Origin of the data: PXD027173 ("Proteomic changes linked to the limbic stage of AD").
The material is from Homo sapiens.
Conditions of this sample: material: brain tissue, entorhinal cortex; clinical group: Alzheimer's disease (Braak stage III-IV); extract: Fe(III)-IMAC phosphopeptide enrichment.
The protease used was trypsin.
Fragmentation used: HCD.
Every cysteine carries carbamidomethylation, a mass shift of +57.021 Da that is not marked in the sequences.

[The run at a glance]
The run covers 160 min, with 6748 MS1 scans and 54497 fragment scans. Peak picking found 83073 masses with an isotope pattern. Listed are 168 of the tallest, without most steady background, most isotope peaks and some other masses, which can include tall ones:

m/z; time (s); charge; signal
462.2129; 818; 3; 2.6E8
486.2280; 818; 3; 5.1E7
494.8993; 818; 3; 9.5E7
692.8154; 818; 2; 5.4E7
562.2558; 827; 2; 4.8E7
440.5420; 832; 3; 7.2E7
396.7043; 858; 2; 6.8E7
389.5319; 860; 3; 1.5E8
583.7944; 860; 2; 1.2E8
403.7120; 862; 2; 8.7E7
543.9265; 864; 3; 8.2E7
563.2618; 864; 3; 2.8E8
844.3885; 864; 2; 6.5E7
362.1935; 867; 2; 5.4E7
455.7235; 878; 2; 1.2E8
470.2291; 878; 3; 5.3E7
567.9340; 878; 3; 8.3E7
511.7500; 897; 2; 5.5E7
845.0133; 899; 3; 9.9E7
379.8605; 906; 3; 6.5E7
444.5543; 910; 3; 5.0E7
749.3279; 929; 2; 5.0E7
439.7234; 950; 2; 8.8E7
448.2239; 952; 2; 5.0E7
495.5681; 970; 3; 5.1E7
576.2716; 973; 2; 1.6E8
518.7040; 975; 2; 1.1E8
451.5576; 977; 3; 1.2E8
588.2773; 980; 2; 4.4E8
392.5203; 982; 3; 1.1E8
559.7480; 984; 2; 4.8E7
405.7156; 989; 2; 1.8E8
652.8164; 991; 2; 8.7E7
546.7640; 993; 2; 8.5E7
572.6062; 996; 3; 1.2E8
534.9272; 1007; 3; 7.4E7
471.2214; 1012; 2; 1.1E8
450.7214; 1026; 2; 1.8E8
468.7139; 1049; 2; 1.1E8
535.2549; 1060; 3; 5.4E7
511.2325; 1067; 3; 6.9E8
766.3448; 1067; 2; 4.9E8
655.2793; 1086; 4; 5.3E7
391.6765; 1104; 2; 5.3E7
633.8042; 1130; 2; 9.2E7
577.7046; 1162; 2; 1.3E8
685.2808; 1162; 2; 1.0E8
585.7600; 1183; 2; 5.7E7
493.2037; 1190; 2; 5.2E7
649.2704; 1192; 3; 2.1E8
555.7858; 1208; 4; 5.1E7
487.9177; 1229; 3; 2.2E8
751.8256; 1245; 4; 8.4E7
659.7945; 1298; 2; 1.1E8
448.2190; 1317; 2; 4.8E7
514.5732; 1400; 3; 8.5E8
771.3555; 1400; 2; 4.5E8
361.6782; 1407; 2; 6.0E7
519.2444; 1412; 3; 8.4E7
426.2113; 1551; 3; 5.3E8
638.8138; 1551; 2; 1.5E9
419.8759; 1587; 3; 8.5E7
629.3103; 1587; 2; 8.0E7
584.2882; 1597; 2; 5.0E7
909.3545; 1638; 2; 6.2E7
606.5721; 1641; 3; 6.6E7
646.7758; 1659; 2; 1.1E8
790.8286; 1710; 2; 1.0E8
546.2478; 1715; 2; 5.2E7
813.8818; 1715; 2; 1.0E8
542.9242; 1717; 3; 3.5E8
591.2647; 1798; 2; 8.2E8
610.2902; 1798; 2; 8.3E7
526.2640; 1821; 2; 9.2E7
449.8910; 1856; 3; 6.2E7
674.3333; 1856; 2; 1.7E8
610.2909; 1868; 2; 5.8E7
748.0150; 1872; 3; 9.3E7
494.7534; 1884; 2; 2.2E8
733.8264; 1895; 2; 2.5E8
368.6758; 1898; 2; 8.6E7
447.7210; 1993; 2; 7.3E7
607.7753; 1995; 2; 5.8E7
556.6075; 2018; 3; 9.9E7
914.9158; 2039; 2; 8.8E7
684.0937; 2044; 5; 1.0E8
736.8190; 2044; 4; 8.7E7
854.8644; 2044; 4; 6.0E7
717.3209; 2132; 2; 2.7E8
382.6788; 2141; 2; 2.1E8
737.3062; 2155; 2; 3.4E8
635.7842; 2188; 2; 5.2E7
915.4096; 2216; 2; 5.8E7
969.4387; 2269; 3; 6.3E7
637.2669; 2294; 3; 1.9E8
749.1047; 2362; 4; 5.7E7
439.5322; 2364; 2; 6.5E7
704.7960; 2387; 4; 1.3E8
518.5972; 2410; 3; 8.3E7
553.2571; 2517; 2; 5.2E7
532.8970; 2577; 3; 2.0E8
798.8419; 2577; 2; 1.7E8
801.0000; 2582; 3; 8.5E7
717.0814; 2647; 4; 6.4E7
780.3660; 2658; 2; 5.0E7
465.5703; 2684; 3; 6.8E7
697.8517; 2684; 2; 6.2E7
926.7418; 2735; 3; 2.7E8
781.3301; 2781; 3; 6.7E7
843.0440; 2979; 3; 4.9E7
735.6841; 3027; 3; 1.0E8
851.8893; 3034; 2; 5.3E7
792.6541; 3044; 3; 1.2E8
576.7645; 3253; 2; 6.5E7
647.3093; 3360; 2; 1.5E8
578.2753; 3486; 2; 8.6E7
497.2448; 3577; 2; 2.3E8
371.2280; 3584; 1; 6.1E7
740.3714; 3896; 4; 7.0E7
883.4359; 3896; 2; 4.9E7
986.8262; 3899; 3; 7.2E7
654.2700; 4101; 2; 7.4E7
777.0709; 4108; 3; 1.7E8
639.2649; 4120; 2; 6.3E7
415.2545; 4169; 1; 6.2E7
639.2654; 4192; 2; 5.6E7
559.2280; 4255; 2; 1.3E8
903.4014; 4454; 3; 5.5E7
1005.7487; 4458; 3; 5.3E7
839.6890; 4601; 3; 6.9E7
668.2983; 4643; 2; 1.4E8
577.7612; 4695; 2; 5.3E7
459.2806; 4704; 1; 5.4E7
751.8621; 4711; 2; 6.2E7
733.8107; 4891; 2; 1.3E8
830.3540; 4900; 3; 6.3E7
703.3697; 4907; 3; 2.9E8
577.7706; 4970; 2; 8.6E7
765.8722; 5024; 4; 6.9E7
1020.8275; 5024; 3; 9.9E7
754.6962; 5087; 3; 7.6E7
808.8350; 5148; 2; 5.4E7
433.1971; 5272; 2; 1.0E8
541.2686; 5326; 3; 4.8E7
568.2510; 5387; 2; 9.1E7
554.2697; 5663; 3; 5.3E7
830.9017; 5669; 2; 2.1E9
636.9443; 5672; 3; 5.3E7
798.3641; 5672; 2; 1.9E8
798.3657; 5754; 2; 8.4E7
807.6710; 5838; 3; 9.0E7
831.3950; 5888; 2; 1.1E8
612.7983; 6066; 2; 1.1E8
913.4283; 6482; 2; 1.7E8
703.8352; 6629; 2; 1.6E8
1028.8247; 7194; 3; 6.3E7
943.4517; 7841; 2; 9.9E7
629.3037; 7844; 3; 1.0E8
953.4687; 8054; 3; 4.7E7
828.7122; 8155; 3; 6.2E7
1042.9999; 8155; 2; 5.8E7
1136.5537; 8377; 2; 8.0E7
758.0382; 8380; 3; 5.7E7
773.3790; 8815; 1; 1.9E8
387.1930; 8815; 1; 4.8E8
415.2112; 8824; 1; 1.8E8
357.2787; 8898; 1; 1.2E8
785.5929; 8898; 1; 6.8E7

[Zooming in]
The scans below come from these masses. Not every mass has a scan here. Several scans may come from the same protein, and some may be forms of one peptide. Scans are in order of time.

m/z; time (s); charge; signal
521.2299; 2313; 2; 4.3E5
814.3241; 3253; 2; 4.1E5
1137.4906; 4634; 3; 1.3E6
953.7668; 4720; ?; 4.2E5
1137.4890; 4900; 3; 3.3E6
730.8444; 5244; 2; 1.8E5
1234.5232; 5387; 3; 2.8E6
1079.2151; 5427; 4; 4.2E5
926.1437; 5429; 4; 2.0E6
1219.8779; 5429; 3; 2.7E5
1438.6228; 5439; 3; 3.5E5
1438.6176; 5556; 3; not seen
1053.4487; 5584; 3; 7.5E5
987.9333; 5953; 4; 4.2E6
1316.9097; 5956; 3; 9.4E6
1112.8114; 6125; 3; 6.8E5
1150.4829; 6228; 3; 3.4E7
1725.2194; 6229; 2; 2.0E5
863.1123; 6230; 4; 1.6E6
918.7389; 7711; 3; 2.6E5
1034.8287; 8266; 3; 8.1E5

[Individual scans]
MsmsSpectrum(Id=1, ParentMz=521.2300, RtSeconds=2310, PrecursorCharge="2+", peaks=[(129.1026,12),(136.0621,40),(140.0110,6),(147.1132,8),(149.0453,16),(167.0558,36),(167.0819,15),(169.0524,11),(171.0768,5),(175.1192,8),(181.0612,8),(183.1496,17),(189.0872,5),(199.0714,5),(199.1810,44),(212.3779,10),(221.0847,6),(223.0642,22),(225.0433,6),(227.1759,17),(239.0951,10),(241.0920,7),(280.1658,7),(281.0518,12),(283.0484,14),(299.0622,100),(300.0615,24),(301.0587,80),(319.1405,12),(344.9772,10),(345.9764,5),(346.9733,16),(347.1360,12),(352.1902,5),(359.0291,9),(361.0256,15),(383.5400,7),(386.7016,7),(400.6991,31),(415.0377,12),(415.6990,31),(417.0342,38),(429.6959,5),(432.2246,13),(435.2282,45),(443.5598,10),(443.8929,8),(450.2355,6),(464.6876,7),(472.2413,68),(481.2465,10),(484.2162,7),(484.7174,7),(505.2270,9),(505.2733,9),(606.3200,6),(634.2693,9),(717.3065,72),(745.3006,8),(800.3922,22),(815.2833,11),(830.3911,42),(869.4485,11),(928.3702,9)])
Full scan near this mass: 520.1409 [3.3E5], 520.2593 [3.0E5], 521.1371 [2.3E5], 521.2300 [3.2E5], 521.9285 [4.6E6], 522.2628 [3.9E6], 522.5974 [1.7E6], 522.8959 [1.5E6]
Suggested sequence: ILT[Phospho]EDQDK, 99%
From: Mitogen-activated protein kinase kinase kinase 5 (MAP3K5, Q99683)
Fragment annotation:
  129.10 y1-18
  147.11 y1
  199.18 a2
  227.18 b2
  415.70 y7-98^2
  464.69 y7^2
  472.24 prec-98^2
  505.23 y4
  634.27 y5
  717.31 y6-98
  815.28 y6
  830.39 y7-98
  928.37 y7

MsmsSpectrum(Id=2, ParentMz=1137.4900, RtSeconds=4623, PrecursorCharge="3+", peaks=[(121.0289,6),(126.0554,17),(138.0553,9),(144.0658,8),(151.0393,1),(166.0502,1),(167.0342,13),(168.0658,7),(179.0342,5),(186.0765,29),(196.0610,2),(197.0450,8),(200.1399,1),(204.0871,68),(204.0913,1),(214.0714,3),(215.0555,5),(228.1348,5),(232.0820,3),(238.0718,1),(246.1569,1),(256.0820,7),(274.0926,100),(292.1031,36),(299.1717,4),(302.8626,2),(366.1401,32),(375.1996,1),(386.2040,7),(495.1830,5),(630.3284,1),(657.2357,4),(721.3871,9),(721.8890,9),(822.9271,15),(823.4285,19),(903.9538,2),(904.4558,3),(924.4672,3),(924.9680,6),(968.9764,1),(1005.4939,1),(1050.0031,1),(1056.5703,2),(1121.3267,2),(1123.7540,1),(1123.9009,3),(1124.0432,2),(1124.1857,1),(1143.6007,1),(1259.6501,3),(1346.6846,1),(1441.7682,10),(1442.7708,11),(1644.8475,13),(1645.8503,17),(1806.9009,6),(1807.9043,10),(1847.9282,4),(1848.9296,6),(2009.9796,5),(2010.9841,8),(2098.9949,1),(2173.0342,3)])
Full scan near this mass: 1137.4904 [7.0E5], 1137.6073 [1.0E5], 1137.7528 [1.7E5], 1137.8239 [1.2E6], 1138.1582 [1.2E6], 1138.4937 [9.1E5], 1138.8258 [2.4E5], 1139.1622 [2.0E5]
Suggested sequence: unidentified

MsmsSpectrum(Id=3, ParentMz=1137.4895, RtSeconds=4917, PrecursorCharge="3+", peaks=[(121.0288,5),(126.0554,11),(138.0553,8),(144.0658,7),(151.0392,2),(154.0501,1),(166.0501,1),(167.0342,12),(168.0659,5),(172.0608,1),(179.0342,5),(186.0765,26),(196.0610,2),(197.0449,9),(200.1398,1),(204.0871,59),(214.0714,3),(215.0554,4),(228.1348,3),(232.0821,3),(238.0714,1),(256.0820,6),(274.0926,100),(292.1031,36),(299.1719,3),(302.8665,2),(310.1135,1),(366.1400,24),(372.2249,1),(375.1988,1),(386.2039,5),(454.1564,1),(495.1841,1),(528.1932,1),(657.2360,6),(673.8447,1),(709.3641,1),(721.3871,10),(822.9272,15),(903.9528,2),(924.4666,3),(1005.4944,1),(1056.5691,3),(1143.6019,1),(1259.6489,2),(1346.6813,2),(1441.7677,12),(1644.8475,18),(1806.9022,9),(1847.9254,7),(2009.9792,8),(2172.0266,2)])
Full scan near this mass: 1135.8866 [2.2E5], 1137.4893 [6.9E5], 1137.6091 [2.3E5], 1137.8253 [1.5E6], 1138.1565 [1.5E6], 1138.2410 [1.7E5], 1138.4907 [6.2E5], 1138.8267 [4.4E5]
Suggested sequence: no confident match

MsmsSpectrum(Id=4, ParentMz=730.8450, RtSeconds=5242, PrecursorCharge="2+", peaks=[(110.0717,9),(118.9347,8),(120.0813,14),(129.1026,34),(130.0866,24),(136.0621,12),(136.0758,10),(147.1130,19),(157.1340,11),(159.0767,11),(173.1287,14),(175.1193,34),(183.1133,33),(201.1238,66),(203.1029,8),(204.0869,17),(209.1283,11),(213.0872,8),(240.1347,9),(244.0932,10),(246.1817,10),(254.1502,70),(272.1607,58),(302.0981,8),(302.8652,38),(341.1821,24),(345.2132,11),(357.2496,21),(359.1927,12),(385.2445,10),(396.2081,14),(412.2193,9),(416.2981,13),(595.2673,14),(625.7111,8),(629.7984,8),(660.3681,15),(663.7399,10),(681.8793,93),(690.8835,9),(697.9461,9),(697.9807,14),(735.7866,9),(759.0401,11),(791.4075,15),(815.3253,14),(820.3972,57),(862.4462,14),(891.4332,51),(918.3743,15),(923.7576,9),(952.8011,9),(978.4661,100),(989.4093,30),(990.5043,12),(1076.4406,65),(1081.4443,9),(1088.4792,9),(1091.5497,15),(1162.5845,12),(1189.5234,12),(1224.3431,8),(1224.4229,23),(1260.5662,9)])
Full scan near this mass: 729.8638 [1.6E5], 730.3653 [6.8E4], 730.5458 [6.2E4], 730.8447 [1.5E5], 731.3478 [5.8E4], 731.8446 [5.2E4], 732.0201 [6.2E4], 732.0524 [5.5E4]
Suggested sequence: LSALSAGS[Phospho]NEYLR, 99%
From: Mitogen-activated protein kinase kinase kinase 5 (MAP3K5, Q99683)
Fragment annotation:
  136.08 Y immonium
  159.08 internal SA
  173.13 a2
  175.12 y1
  183.11 b2-18
  201.12 b2
  244.09 internal NE
  254.15 b3-18
  272.16 b3
  357.25 a4
  359.19 internal SALS
  385.24 b4
  595.27 y10^2
  820.40 y7-98
  891.43 y8-98
  918.37 y7
  978.47 y9-98
  989.41 y8
  1076.44 y9
  1091.55 y10-98
  1162.58 y11-98
  1189.52 y10
  1260.57 y11

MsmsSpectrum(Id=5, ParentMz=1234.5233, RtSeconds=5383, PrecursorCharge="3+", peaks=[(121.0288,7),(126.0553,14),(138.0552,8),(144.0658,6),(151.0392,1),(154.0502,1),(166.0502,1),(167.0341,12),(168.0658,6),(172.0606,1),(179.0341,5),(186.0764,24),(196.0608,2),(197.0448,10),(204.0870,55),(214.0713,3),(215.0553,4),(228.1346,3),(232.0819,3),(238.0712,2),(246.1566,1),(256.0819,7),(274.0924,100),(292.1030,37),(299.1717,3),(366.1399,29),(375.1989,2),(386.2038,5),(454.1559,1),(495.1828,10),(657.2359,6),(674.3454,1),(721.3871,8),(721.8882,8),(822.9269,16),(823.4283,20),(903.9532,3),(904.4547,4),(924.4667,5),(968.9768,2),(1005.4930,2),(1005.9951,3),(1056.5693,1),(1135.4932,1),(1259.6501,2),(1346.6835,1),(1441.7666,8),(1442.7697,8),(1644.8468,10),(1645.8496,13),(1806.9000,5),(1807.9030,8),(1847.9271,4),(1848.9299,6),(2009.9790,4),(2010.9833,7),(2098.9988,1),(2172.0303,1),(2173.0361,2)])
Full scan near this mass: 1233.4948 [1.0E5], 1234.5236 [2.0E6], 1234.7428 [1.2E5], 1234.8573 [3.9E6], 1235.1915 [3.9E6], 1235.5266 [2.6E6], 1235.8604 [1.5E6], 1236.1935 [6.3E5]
Suggested sequence: no confident match

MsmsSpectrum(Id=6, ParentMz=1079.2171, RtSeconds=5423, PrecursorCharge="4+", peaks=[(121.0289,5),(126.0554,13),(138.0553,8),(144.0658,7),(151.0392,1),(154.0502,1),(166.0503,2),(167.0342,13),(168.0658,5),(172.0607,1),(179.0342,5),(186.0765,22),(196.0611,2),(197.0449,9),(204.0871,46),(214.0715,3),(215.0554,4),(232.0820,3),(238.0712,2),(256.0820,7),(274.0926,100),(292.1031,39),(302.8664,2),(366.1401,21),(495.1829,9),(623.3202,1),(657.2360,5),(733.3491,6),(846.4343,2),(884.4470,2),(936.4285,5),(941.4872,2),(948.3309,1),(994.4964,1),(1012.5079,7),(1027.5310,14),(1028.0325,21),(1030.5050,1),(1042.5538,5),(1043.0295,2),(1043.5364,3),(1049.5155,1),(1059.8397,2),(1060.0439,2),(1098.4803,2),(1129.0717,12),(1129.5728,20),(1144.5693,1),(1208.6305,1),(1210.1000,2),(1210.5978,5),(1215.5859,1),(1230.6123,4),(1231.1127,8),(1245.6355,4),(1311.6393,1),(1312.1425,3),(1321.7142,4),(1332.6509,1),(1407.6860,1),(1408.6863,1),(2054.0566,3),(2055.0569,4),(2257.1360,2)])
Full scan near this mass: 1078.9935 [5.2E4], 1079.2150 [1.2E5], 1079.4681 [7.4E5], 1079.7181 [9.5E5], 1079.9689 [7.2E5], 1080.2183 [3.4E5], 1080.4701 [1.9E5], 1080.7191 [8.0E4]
Suggested sequence: none found

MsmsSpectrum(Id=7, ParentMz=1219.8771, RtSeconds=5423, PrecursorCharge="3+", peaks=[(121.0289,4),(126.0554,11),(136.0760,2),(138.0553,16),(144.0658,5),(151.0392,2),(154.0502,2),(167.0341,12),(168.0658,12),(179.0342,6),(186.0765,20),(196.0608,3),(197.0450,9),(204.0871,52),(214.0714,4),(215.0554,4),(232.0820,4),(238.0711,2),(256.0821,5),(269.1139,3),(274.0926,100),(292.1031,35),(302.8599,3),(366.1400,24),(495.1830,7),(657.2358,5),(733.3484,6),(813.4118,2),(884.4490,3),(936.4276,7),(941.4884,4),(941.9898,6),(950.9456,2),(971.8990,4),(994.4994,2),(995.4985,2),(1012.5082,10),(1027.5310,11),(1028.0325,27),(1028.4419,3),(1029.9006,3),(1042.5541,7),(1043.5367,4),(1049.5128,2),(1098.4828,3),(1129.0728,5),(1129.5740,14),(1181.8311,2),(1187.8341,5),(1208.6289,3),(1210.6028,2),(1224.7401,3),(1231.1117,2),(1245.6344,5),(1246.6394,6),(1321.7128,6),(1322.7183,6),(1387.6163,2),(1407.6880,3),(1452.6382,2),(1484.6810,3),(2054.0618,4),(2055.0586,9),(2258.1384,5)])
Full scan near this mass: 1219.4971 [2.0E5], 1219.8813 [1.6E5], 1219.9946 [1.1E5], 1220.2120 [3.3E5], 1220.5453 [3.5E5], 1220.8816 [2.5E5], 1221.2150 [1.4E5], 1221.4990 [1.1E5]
Suggested sequence: no confident match

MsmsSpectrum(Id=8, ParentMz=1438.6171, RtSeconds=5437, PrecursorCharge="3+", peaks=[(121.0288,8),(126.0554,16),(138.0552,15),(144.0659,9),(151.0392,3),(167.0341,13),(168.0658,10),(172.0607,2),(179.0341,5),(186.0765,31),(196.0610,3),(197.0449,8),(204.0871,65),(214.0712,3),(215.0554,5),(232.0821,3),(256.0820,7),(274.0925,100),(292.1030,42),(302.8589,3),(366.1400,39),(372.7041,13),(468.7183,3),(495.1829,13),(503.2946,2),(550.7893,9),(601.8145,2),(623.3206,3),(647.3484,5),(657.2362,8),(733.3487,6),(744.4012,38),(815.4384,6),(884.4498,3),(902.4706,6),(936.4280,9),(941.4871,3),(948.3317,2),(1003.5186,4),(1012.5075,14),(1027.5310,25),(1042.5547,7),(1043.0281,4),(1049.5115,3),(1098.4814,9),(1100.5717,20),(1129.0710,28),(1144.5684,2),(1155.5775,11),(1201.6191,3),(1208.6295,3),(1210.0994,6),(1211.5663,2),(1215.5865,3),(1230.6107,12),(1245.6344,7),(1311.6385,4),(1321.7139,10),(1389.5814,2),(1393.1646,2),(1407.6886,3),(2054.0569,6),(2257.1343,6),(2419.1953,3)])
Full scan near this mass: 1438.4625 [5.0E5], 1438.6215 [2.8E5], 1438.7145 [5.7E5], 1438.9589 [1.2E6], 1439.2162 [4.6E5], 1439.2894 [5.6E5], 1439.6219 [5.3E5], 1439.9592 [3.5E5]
Suggested sequence: unknown

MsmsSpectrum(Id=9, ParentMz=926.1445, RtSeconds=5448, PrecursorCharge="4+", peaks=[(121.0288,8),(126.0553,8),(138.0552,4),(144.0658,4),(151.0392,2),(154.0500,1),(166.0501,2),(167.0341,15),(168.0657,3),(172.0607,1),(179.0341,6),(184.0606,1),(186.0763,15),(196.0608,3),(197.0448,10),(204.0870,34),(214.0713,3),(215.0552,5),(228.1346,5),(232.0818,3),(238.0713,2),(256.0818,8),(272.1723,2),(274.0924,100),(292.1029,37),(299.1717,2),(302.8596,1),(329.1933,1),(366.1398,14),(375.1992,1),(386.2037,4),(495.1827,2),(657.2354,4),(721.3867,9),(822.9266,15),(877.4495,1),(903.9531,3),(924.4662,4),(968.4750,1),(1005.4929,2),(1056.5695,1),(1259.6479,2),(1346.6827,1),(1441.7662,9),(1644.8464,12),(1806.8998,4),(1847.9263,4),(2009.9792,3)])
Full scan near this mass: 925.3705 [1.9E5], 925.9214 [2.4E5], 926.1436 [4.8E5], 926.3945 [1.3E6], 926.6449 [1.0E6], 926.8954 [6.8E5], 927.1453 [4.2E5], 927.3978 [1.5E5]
Suggested sequence: unassigned

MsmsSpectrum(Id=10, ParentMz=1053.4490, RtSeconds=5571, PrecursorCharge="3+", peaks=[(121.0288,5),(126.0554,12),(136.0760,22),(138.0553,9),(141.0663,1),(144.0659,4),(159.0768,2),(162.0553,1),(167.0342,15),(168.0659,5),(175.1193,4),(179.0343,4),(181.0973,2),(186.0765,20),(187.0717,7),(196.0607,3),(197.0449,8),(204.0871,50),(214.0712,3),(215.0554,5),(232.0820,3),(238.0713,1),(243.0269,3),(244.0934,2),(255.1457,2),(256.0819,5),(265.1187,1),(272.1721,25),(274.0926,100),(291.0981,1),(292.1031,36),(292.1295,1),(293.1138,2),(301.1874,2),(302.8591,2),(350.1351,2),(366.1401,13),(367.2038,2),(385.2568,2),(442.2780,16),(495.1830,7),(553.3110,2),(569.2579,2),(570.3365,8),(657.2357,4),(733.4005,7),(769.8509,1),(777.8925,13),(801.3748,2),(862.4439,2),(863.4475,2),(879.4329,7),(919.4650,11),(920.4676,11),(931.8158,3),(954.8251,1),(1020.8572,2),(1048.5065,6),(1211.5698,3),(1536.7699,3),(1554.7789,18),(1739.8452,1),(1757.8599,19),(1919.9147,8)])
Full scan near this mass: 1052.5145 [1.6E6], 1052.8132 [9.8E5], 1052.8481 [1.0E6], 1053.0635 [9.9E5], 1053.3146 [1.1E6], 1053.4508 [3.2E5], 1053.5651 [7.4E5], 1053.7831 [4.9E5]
Suggested sequence: no reliable match

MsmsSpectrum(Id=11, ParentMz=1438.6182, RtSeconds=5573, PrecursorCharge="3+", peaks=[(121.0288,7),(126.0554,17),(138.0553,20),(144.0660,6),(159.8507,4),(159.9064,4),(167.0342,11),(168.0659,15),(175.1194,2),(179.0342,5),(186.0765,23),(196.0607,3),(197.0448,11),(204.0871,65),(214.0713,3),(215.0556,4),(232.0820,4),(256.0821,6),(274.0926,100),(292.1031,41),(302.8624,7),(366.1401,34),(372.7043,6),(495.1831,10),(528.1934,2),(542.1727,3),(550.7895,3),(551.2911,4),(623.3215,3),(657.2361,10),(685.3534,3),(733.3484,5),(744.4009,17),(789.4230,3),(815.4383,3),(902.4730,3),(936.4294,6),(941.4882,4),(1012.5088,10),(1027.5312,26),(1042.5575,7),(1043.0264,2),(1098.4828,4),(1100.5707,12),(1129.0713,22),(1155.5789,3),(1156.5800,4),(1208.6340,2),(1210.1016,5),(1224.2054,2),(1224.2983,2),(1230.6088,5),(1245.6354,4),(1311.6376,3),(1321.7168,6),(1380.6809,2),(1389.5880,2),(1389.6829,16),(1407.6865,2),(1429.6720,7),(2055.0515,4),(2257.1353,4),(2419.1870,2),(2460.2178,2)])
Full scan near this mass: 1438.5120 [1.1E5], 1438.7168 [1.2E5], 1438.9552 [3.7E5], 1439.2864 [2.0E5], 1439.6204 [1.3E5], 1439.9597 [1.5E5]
Suggested sequence: no confident match

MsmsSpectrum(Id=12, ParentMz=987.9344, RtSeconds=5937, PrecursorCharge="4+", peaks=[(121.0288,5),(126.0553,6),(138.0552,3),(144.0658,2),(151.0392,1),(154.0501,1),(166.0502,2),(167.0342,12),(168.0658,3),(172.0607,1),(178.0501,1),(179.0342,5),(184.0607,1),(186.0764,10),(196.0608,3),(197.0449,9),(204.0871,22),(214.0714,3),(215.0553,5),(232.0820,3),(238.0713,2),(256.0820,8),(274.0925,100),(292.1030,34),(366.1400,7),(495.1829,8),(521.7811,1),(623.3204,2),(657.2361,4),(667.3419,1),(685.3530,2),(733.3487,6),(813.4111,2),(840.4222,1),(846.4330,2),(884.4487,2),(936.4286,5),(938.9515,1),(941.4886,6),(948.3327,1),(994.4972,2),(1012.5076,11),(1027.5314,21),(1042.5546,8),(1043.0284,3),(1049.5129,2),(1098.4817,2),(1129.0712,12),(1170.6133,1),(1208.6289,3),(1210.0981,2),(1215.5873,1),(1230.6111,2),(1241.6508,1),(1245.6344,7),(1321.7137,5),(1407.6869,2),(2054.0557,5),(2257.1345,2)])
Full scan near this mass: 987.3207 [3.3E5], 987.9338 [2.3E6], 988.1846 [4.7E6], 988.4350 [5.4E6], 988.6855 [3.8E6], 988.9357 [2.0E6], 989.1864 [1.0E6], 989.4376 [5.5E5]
Suggested sequence: unknown

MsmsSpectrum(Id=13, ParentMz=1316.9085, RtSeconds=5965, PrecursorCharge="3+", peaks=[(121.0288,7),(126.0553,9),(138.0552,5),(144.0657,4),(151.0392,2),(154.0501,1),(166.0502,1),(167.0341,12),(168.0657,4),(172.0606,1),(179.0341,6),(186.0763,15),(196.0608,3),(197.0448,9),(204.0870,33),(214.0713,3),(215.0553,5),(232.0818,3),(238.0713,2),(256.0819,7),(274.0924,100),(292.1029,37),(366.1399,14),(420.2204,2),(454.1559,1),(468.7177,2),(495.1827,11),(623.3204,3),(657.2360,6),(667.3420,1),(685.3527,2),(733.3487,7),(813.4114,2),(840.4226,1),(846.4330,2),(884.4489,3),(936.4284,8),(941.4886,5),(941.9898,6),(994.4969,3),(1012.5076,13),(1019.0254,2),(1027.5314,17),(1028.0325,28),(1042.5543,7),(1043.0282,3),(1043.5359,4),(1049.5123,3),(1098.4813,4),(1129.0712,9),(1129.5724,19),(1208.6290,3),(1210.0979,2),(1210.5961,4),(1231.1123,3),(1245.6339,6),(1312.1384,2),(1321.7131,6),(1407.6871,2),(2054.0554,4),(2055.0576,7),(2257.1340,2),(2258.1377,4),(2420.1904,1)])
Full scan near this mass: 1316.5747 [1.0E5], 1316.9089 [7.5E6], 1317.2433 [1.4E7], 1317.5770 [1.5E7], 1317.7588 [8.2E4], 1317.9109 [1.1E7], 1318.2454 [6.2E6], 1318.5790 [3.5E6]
Suggested sequence: TAPAGTSVQAQPVLPTDSASR, carrying O-linked sugar of composition HexNAc2Hex2NeuAc4 (+1894.646 Da) at an undetermined site, 90%
From: Brevican core protein (BCAN, Q96GW7)
Fragment annotation:
  138.06 ox HexNAc fragment
  144.07 ox HexNAc fragment
  168.07 ox HexNAc-2H2O
  186.08 ox HexNAc-H2O
  204.09 ox HexNAc
  274.09 ox NeuAc-H2O
  292.10 ox NeuAc
  366.14 ox HexHexNAc
  420.22 y4
  657.24 ox HexHexNAcNeuAc
  667.34 b8-18
  685.35 b8
  733.35 y7
  813.41 b9
  846.43 y8
  884.45 b10
  941.49 y19^2
  941.99 y19^2 13C
  994.50 b11-18
  1012.51 b11
  1027.53 Y0^2
  1028.03 Y0^2 13C
  1042.55 y10
  1129.07 Y1^2
  1129.57 Y1^2 13C
  1208.63 b13
  1321.71 b14
  2054.06 Y0
  2055.06 Y0 13C
  2257.13 Y1
  2258.14 Y1 13C

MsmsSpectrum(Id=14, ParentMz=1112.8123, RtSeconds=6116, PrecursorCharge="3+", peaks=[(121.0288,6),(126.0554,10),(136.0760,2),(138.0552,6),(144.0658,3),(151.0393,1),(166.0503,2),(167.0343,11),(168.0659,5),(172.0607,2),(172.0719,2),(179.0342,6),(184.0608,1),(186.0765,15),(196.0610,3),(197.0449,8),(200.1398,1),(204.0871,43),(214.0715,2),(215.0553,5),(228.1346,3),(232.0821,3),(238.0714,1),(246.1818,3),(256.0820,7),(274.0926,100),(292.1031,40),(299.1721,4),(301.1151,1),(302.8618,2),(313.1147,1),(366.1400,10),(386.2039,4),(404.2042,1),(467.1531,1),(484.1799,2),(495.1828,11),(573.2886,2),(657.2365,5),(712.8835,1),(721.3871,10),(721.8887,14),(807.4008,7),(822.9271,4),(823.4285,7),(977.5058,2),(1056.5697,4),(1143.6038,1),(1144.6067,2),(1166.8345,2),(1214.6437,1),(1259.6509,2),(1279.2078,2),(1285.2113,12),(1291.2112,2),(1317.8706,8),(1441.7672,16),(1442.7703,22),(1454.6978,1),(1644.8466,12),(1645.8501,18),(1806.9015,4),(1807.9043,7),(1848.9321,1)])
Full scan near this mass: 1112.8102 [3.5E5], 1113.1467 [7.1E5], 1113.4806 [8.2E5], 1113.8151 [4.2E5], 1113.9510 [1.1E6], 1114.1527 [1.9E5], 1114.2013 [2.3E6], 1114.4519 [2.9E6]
Suggested sequence: no reliable match

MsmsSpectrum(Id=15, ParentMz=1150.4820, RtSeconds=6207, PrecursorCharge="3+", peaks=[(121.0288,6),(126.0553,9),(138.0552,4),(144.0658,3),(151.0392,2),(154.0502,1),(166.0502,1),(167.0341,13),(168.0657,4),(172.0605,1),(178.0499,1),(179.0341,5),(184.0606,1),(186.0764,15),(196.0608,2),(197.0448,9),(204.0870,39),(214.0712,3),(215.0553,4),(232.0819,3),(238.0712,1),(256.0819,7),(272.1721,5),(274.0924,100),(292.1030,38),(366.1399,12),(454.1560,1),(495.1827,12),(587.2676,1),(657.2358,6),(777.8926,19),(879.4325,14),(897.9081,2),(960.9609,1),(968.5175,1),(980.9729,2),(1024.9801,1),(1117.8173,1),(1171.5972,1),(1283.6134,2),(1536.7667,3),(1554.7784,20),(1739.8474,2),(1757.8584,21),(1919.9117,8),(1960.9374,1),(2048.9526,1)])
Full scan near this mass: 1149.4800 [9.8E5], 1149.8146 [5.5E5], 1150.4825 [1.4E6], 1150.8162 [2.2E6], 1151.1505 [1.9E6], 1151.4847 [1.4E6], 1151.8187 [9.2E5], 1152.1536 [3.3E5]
Suggested sequence: unidentified

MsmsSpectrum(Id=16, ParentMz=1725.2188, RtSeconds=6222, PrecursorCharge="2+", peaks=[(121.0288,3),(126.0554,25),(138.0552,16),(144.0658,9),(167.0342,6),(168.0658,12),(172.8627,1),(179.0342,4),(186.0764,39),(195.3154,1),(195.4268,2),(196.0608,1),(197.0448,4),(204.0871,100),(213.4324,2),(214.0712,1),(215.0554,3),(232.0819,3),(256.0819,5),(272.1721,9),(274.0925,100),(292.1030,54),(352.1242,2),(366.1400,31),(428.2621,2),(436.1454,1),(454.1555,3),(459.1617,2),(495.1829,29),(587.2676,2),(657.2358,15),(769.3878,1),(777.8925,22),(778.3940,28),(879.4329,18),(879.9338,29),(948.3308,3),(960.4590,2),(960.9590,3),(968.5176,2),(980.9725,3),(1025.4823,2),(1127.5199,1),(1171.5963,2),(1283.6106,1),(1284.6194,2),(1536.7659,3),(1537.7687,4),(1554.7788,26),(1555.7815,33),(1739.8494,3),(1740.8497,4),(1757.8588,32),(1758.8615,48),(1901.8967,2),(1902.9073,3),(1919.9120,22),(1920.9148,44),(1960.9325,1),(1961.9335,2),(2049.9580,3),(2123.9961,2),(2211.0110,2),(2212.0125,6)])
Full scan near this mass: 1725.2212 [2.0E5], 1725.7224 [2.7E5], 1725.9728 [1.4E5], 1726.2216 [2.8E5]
Suggested sequence: no confident match

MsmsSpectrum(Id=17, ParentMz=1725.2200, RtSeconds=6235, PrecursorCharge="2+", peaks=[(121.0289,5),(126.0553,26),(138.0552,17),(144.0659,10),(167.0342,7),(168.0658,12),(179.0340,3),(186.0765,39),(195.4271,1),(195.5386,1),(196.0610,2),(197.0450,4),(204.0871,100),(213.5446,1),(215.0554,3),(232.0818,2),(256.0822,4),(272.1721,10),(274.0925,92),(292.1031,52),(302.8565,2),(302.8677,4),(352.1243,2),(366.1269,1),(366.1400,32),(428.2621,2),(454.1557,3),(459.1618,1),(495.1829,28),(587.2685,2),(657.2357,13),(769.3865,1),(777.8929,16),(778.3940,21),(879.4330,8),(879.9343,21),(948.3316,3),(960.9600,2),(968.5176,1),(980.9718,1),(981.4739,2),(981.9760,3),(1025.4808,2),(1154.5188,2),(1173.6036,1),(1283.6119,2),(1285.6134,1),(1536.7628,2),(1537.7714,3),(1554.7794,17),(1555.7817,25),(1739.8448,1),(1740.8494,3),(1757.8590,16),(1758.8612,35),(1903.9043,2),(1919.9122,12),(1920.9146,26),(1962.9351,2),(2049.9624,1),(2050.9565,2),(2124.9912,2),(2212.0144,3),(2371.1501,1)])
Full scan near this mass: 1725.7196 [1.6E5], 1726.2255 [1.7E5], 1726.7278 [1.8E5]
Suggested sequence: none found

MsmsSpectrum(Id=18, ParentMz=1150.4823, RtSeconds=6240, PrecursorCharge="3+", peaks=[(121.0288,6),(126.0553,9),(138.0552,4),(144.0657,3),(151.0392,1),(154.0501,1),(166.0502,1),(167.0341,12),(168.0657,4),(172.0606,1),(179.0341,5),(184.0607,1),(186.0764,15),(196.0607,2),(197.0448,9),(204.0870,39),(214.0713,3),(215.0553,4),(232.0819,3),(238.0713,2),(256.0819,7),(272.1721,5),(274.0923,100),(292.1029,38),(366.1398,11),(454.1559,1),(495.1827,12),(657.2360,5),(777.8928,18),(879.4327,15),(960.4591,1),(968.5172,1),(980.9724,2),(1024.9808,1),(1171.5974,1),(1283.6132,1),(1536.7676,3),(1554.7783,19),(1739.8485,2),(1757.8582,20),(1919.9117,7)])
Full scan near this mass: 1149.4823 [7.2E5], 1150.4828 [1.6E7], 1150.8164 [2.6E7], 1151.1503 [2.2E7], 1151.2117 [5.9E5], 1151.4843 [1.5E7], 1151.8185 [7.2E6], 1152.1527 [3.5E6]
Suggested sequence: unassigned

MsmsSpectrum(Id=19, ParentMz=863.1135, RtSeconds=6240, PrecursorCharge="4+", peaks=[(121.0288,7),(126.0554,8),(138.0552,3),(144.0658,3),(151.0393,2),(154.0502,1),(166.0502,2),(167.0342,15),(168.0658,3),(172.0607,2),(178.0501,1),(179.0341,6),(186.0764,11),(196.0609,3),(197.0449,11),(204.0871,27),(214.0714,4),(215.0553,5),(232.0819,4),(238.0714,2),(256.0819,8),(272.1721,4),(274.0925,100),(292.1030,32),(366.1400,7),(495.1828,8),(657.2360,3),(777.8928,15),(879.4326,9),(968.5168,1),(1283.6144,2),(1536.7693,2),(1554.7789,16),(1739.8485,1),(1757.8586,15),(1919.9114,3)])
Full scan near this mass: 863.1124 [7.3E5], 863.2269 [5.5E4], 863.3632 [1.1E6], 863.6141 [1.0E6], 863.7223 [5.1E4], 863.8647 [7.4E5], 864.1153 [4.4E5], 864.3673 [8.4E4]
Suggested sequence: unidentified

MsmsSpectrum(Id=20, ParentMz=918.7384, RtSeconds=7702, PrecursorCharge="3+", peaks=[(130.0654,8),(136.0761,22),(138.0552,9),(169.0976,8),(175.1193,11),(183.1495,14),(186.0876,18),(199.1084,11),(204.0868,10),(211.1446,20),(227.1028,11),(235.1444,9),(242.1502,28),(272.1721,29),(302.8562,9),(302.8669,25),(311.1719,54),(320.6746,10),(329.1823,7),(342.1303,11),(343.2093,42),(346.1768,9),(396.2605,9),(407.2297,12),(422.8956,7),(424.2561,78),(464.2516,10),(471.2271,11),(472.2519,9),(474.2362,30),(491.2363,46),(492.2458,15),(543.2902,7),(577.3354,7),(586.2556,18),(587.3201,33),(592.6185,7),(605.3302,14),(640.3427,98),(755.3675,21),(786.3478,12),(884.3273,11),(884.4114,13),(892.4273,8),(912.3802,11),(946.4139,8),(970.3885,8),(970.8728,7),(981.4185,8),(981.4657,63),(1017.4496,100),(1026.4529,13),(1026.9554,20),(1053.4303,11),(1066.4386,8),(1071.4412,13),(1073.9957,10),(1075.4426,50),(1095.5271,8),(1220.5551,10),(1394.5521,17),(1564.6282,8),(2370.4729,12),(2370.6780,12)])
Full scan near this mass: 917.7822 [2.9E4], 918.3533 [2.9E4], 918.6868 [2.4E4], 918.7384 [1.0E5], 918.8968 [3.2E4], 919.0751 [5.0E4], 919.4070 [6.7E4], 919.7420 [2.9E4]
Suggested sequence: GAIYSIPIMEDGGGGS[Phospho]STPEDPAEAPR, 35%; else GAIYSIPIMEDGGGGSS[Phospho]TPEDPAEAPR, 30%; else GAIYSIPIMEDGGGGSST[Phospho]PEDPAEAPR, 30%
From: Brevican core protein (BCAN, Q96GW7)
Fragment annotation (best match):
  136.08 Y immonium
  169.10 internal PA
  175.12 y1
  183.15 internal IP-28
  199.11 internal TP
  211.14 internal IP
  227.10 internal PE
  242.15 b3
  272.17 y2
  320.67 y6^2
  342.13 internal PED
  343.21 y3
  464.25 a5
  471.23 internal PIME
  472.25 y4
  474.24 b5-18
  491.24 y9^2
  492.25 b5
  543.29 y5
  577.34 a6
  586.26 internal PIMED
  587.32 b6-18
  605.33 b6
  640.34 y6
  755.37 y7
  884.41 y8
  981.47 y9
  1026.45 y21-98^2
  1026.96 y21-98^2 13C
  1066.44 y21-18^2
  1075.44 y21^2
  1564.63 y16

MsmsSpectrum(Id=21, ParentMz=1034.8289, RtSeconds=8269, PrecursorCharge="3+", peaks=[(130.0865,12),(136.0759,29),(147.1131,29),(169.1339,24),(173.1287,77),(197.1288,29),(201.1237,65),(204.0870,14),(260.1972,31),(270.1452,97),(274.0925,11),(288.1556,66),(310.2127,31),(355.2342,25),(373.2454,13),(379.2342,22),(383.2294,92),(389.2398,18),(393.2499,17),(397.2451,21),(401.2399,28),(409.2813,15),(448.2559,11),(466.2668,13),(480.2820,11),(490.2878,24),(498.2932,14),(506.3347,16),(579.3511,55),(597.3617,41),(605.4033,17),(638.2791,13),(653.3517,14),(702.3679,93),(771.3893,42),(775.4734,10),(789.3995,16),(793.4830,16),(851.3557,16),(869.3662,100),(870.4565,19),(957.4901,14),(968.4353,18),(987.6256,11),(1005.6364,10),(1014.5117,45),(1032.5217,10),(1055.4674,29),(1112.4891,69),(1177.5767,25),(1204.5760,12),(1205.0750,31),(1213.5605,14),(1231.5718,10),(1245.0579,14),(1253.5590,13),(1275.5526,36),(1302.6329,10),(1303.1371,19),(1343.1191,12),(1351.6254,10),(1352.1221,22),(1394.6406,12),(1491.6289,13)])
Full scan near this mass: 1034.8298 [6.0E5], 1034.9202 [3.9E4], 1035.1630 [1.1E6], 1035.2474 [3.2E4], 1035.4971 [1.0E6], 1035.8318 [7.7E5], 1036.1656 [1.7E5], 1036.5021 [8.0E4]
Suggested sequence: SISLPVPVLVEDTSSSSEYGSVS[Phospho]PDTELK, 99%
From: Mitogen-activated protein kinase kinase kinase 5 (MAP3K5, Q99683)
Fragment annotation:
  130.09 y1-17
  136.08 Y immonium
  147.11 y1
  169.13 internal PV-28
  173.13 a2
  197.13 internal PV
  201.12 b2
  260.20 y2
  270.15 b3-18
  288.16 b3
  310.21 internal LPV
  373.25 a4
  383.23 b4-18
  389.24 y3
  393.25 internal PVPV
  397.25 internal SLPV
  401.24 b4
  409.28 internal VPVL
  480.28 b5-18
  490.29 y4
  498.29 b5
  506.33 internal PVPVL
  579.35 b6-18
  597.36 b6
  605.40 internal PVPVLV
  638.28 y11^2
  653.35 internal PVLVED
  702.37 y6
  771.39 y7-98
  775.47 b8-18
  793.48 b8
  851.36 y7-18
  869.37 y7
  870.46 y8-98
  957.49 y9-98
  968.44 y8
  987.63 b10-18
  1005.64 b10
  1014.51 y10-98
  1055.47 y9
  1112.49 y10
  1177.58 y11-98
  1204.58 y23-98^2
  1205.08 y23-98^2 13C
  1245.06 y23-17^2
  1253.56 y23^2
  1275.55 y11
  1302.63 y25-98^2
  1303.14 y25-98^2 13C
  1343.12 y25-17^2
  1351.63 y25^2
  1352.12 y25^2 13C
  1491.63 y13

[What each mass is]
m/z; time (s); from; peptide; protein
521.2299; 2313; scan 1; ILT[Phospho]EDQDK; MAP3K5
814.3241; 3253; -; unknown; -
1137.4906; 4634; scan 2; unknown; -
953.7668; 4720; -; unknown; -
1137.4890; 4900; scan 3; unknown; -
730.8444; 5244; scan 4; LSALSAGS[Phospho]NEYLR; MAP3K5
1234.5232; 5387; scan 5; unknown; -
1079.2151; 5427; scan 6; unknown; -
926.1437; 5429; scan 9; unknown; -
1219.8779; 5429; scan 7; unknown; -
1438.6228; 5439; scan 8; unknown; -
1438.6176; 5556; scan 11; unknown; -
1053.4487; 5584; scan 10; unknown; -
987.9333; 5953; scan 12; unknown; -
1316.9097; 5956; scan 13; TAPAGTSVQAQPVLPTDSASR, carrying O-linked sugar of composition HexNAc2Hex2NeuAc4 (+1894.646 Da) at an undetermined site; BCAN
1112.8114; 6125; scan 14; unknown; -
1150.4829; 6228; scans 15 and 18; unknown; -
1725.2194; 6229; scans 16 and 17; unknown; -
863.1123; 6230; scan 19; unknown; -
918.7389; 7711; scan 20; GAIYSIPIMEDGGGGS[Phospho]STPEDPAEAPR (site uncertain); BCAN
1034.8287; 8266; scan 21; SISLPVPVLVEDTSSSSEYGSVS[Phospho]PDTELK; MAP3K5

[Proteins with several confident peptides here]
- Scans 1, 4 and 21: 3 peptides of Mitogen-activated protein kinase kinase kinase 5 (MAP3K5, Q99683). These scans cover residues 951-992 and 1057-1064 of its 1374 residues.
- Scans 13 and 20: 2 peptides of Brevican core protein (BCAN, Q96GW7). These scans cover residues 403-429 and 618-638 of its 911 residues.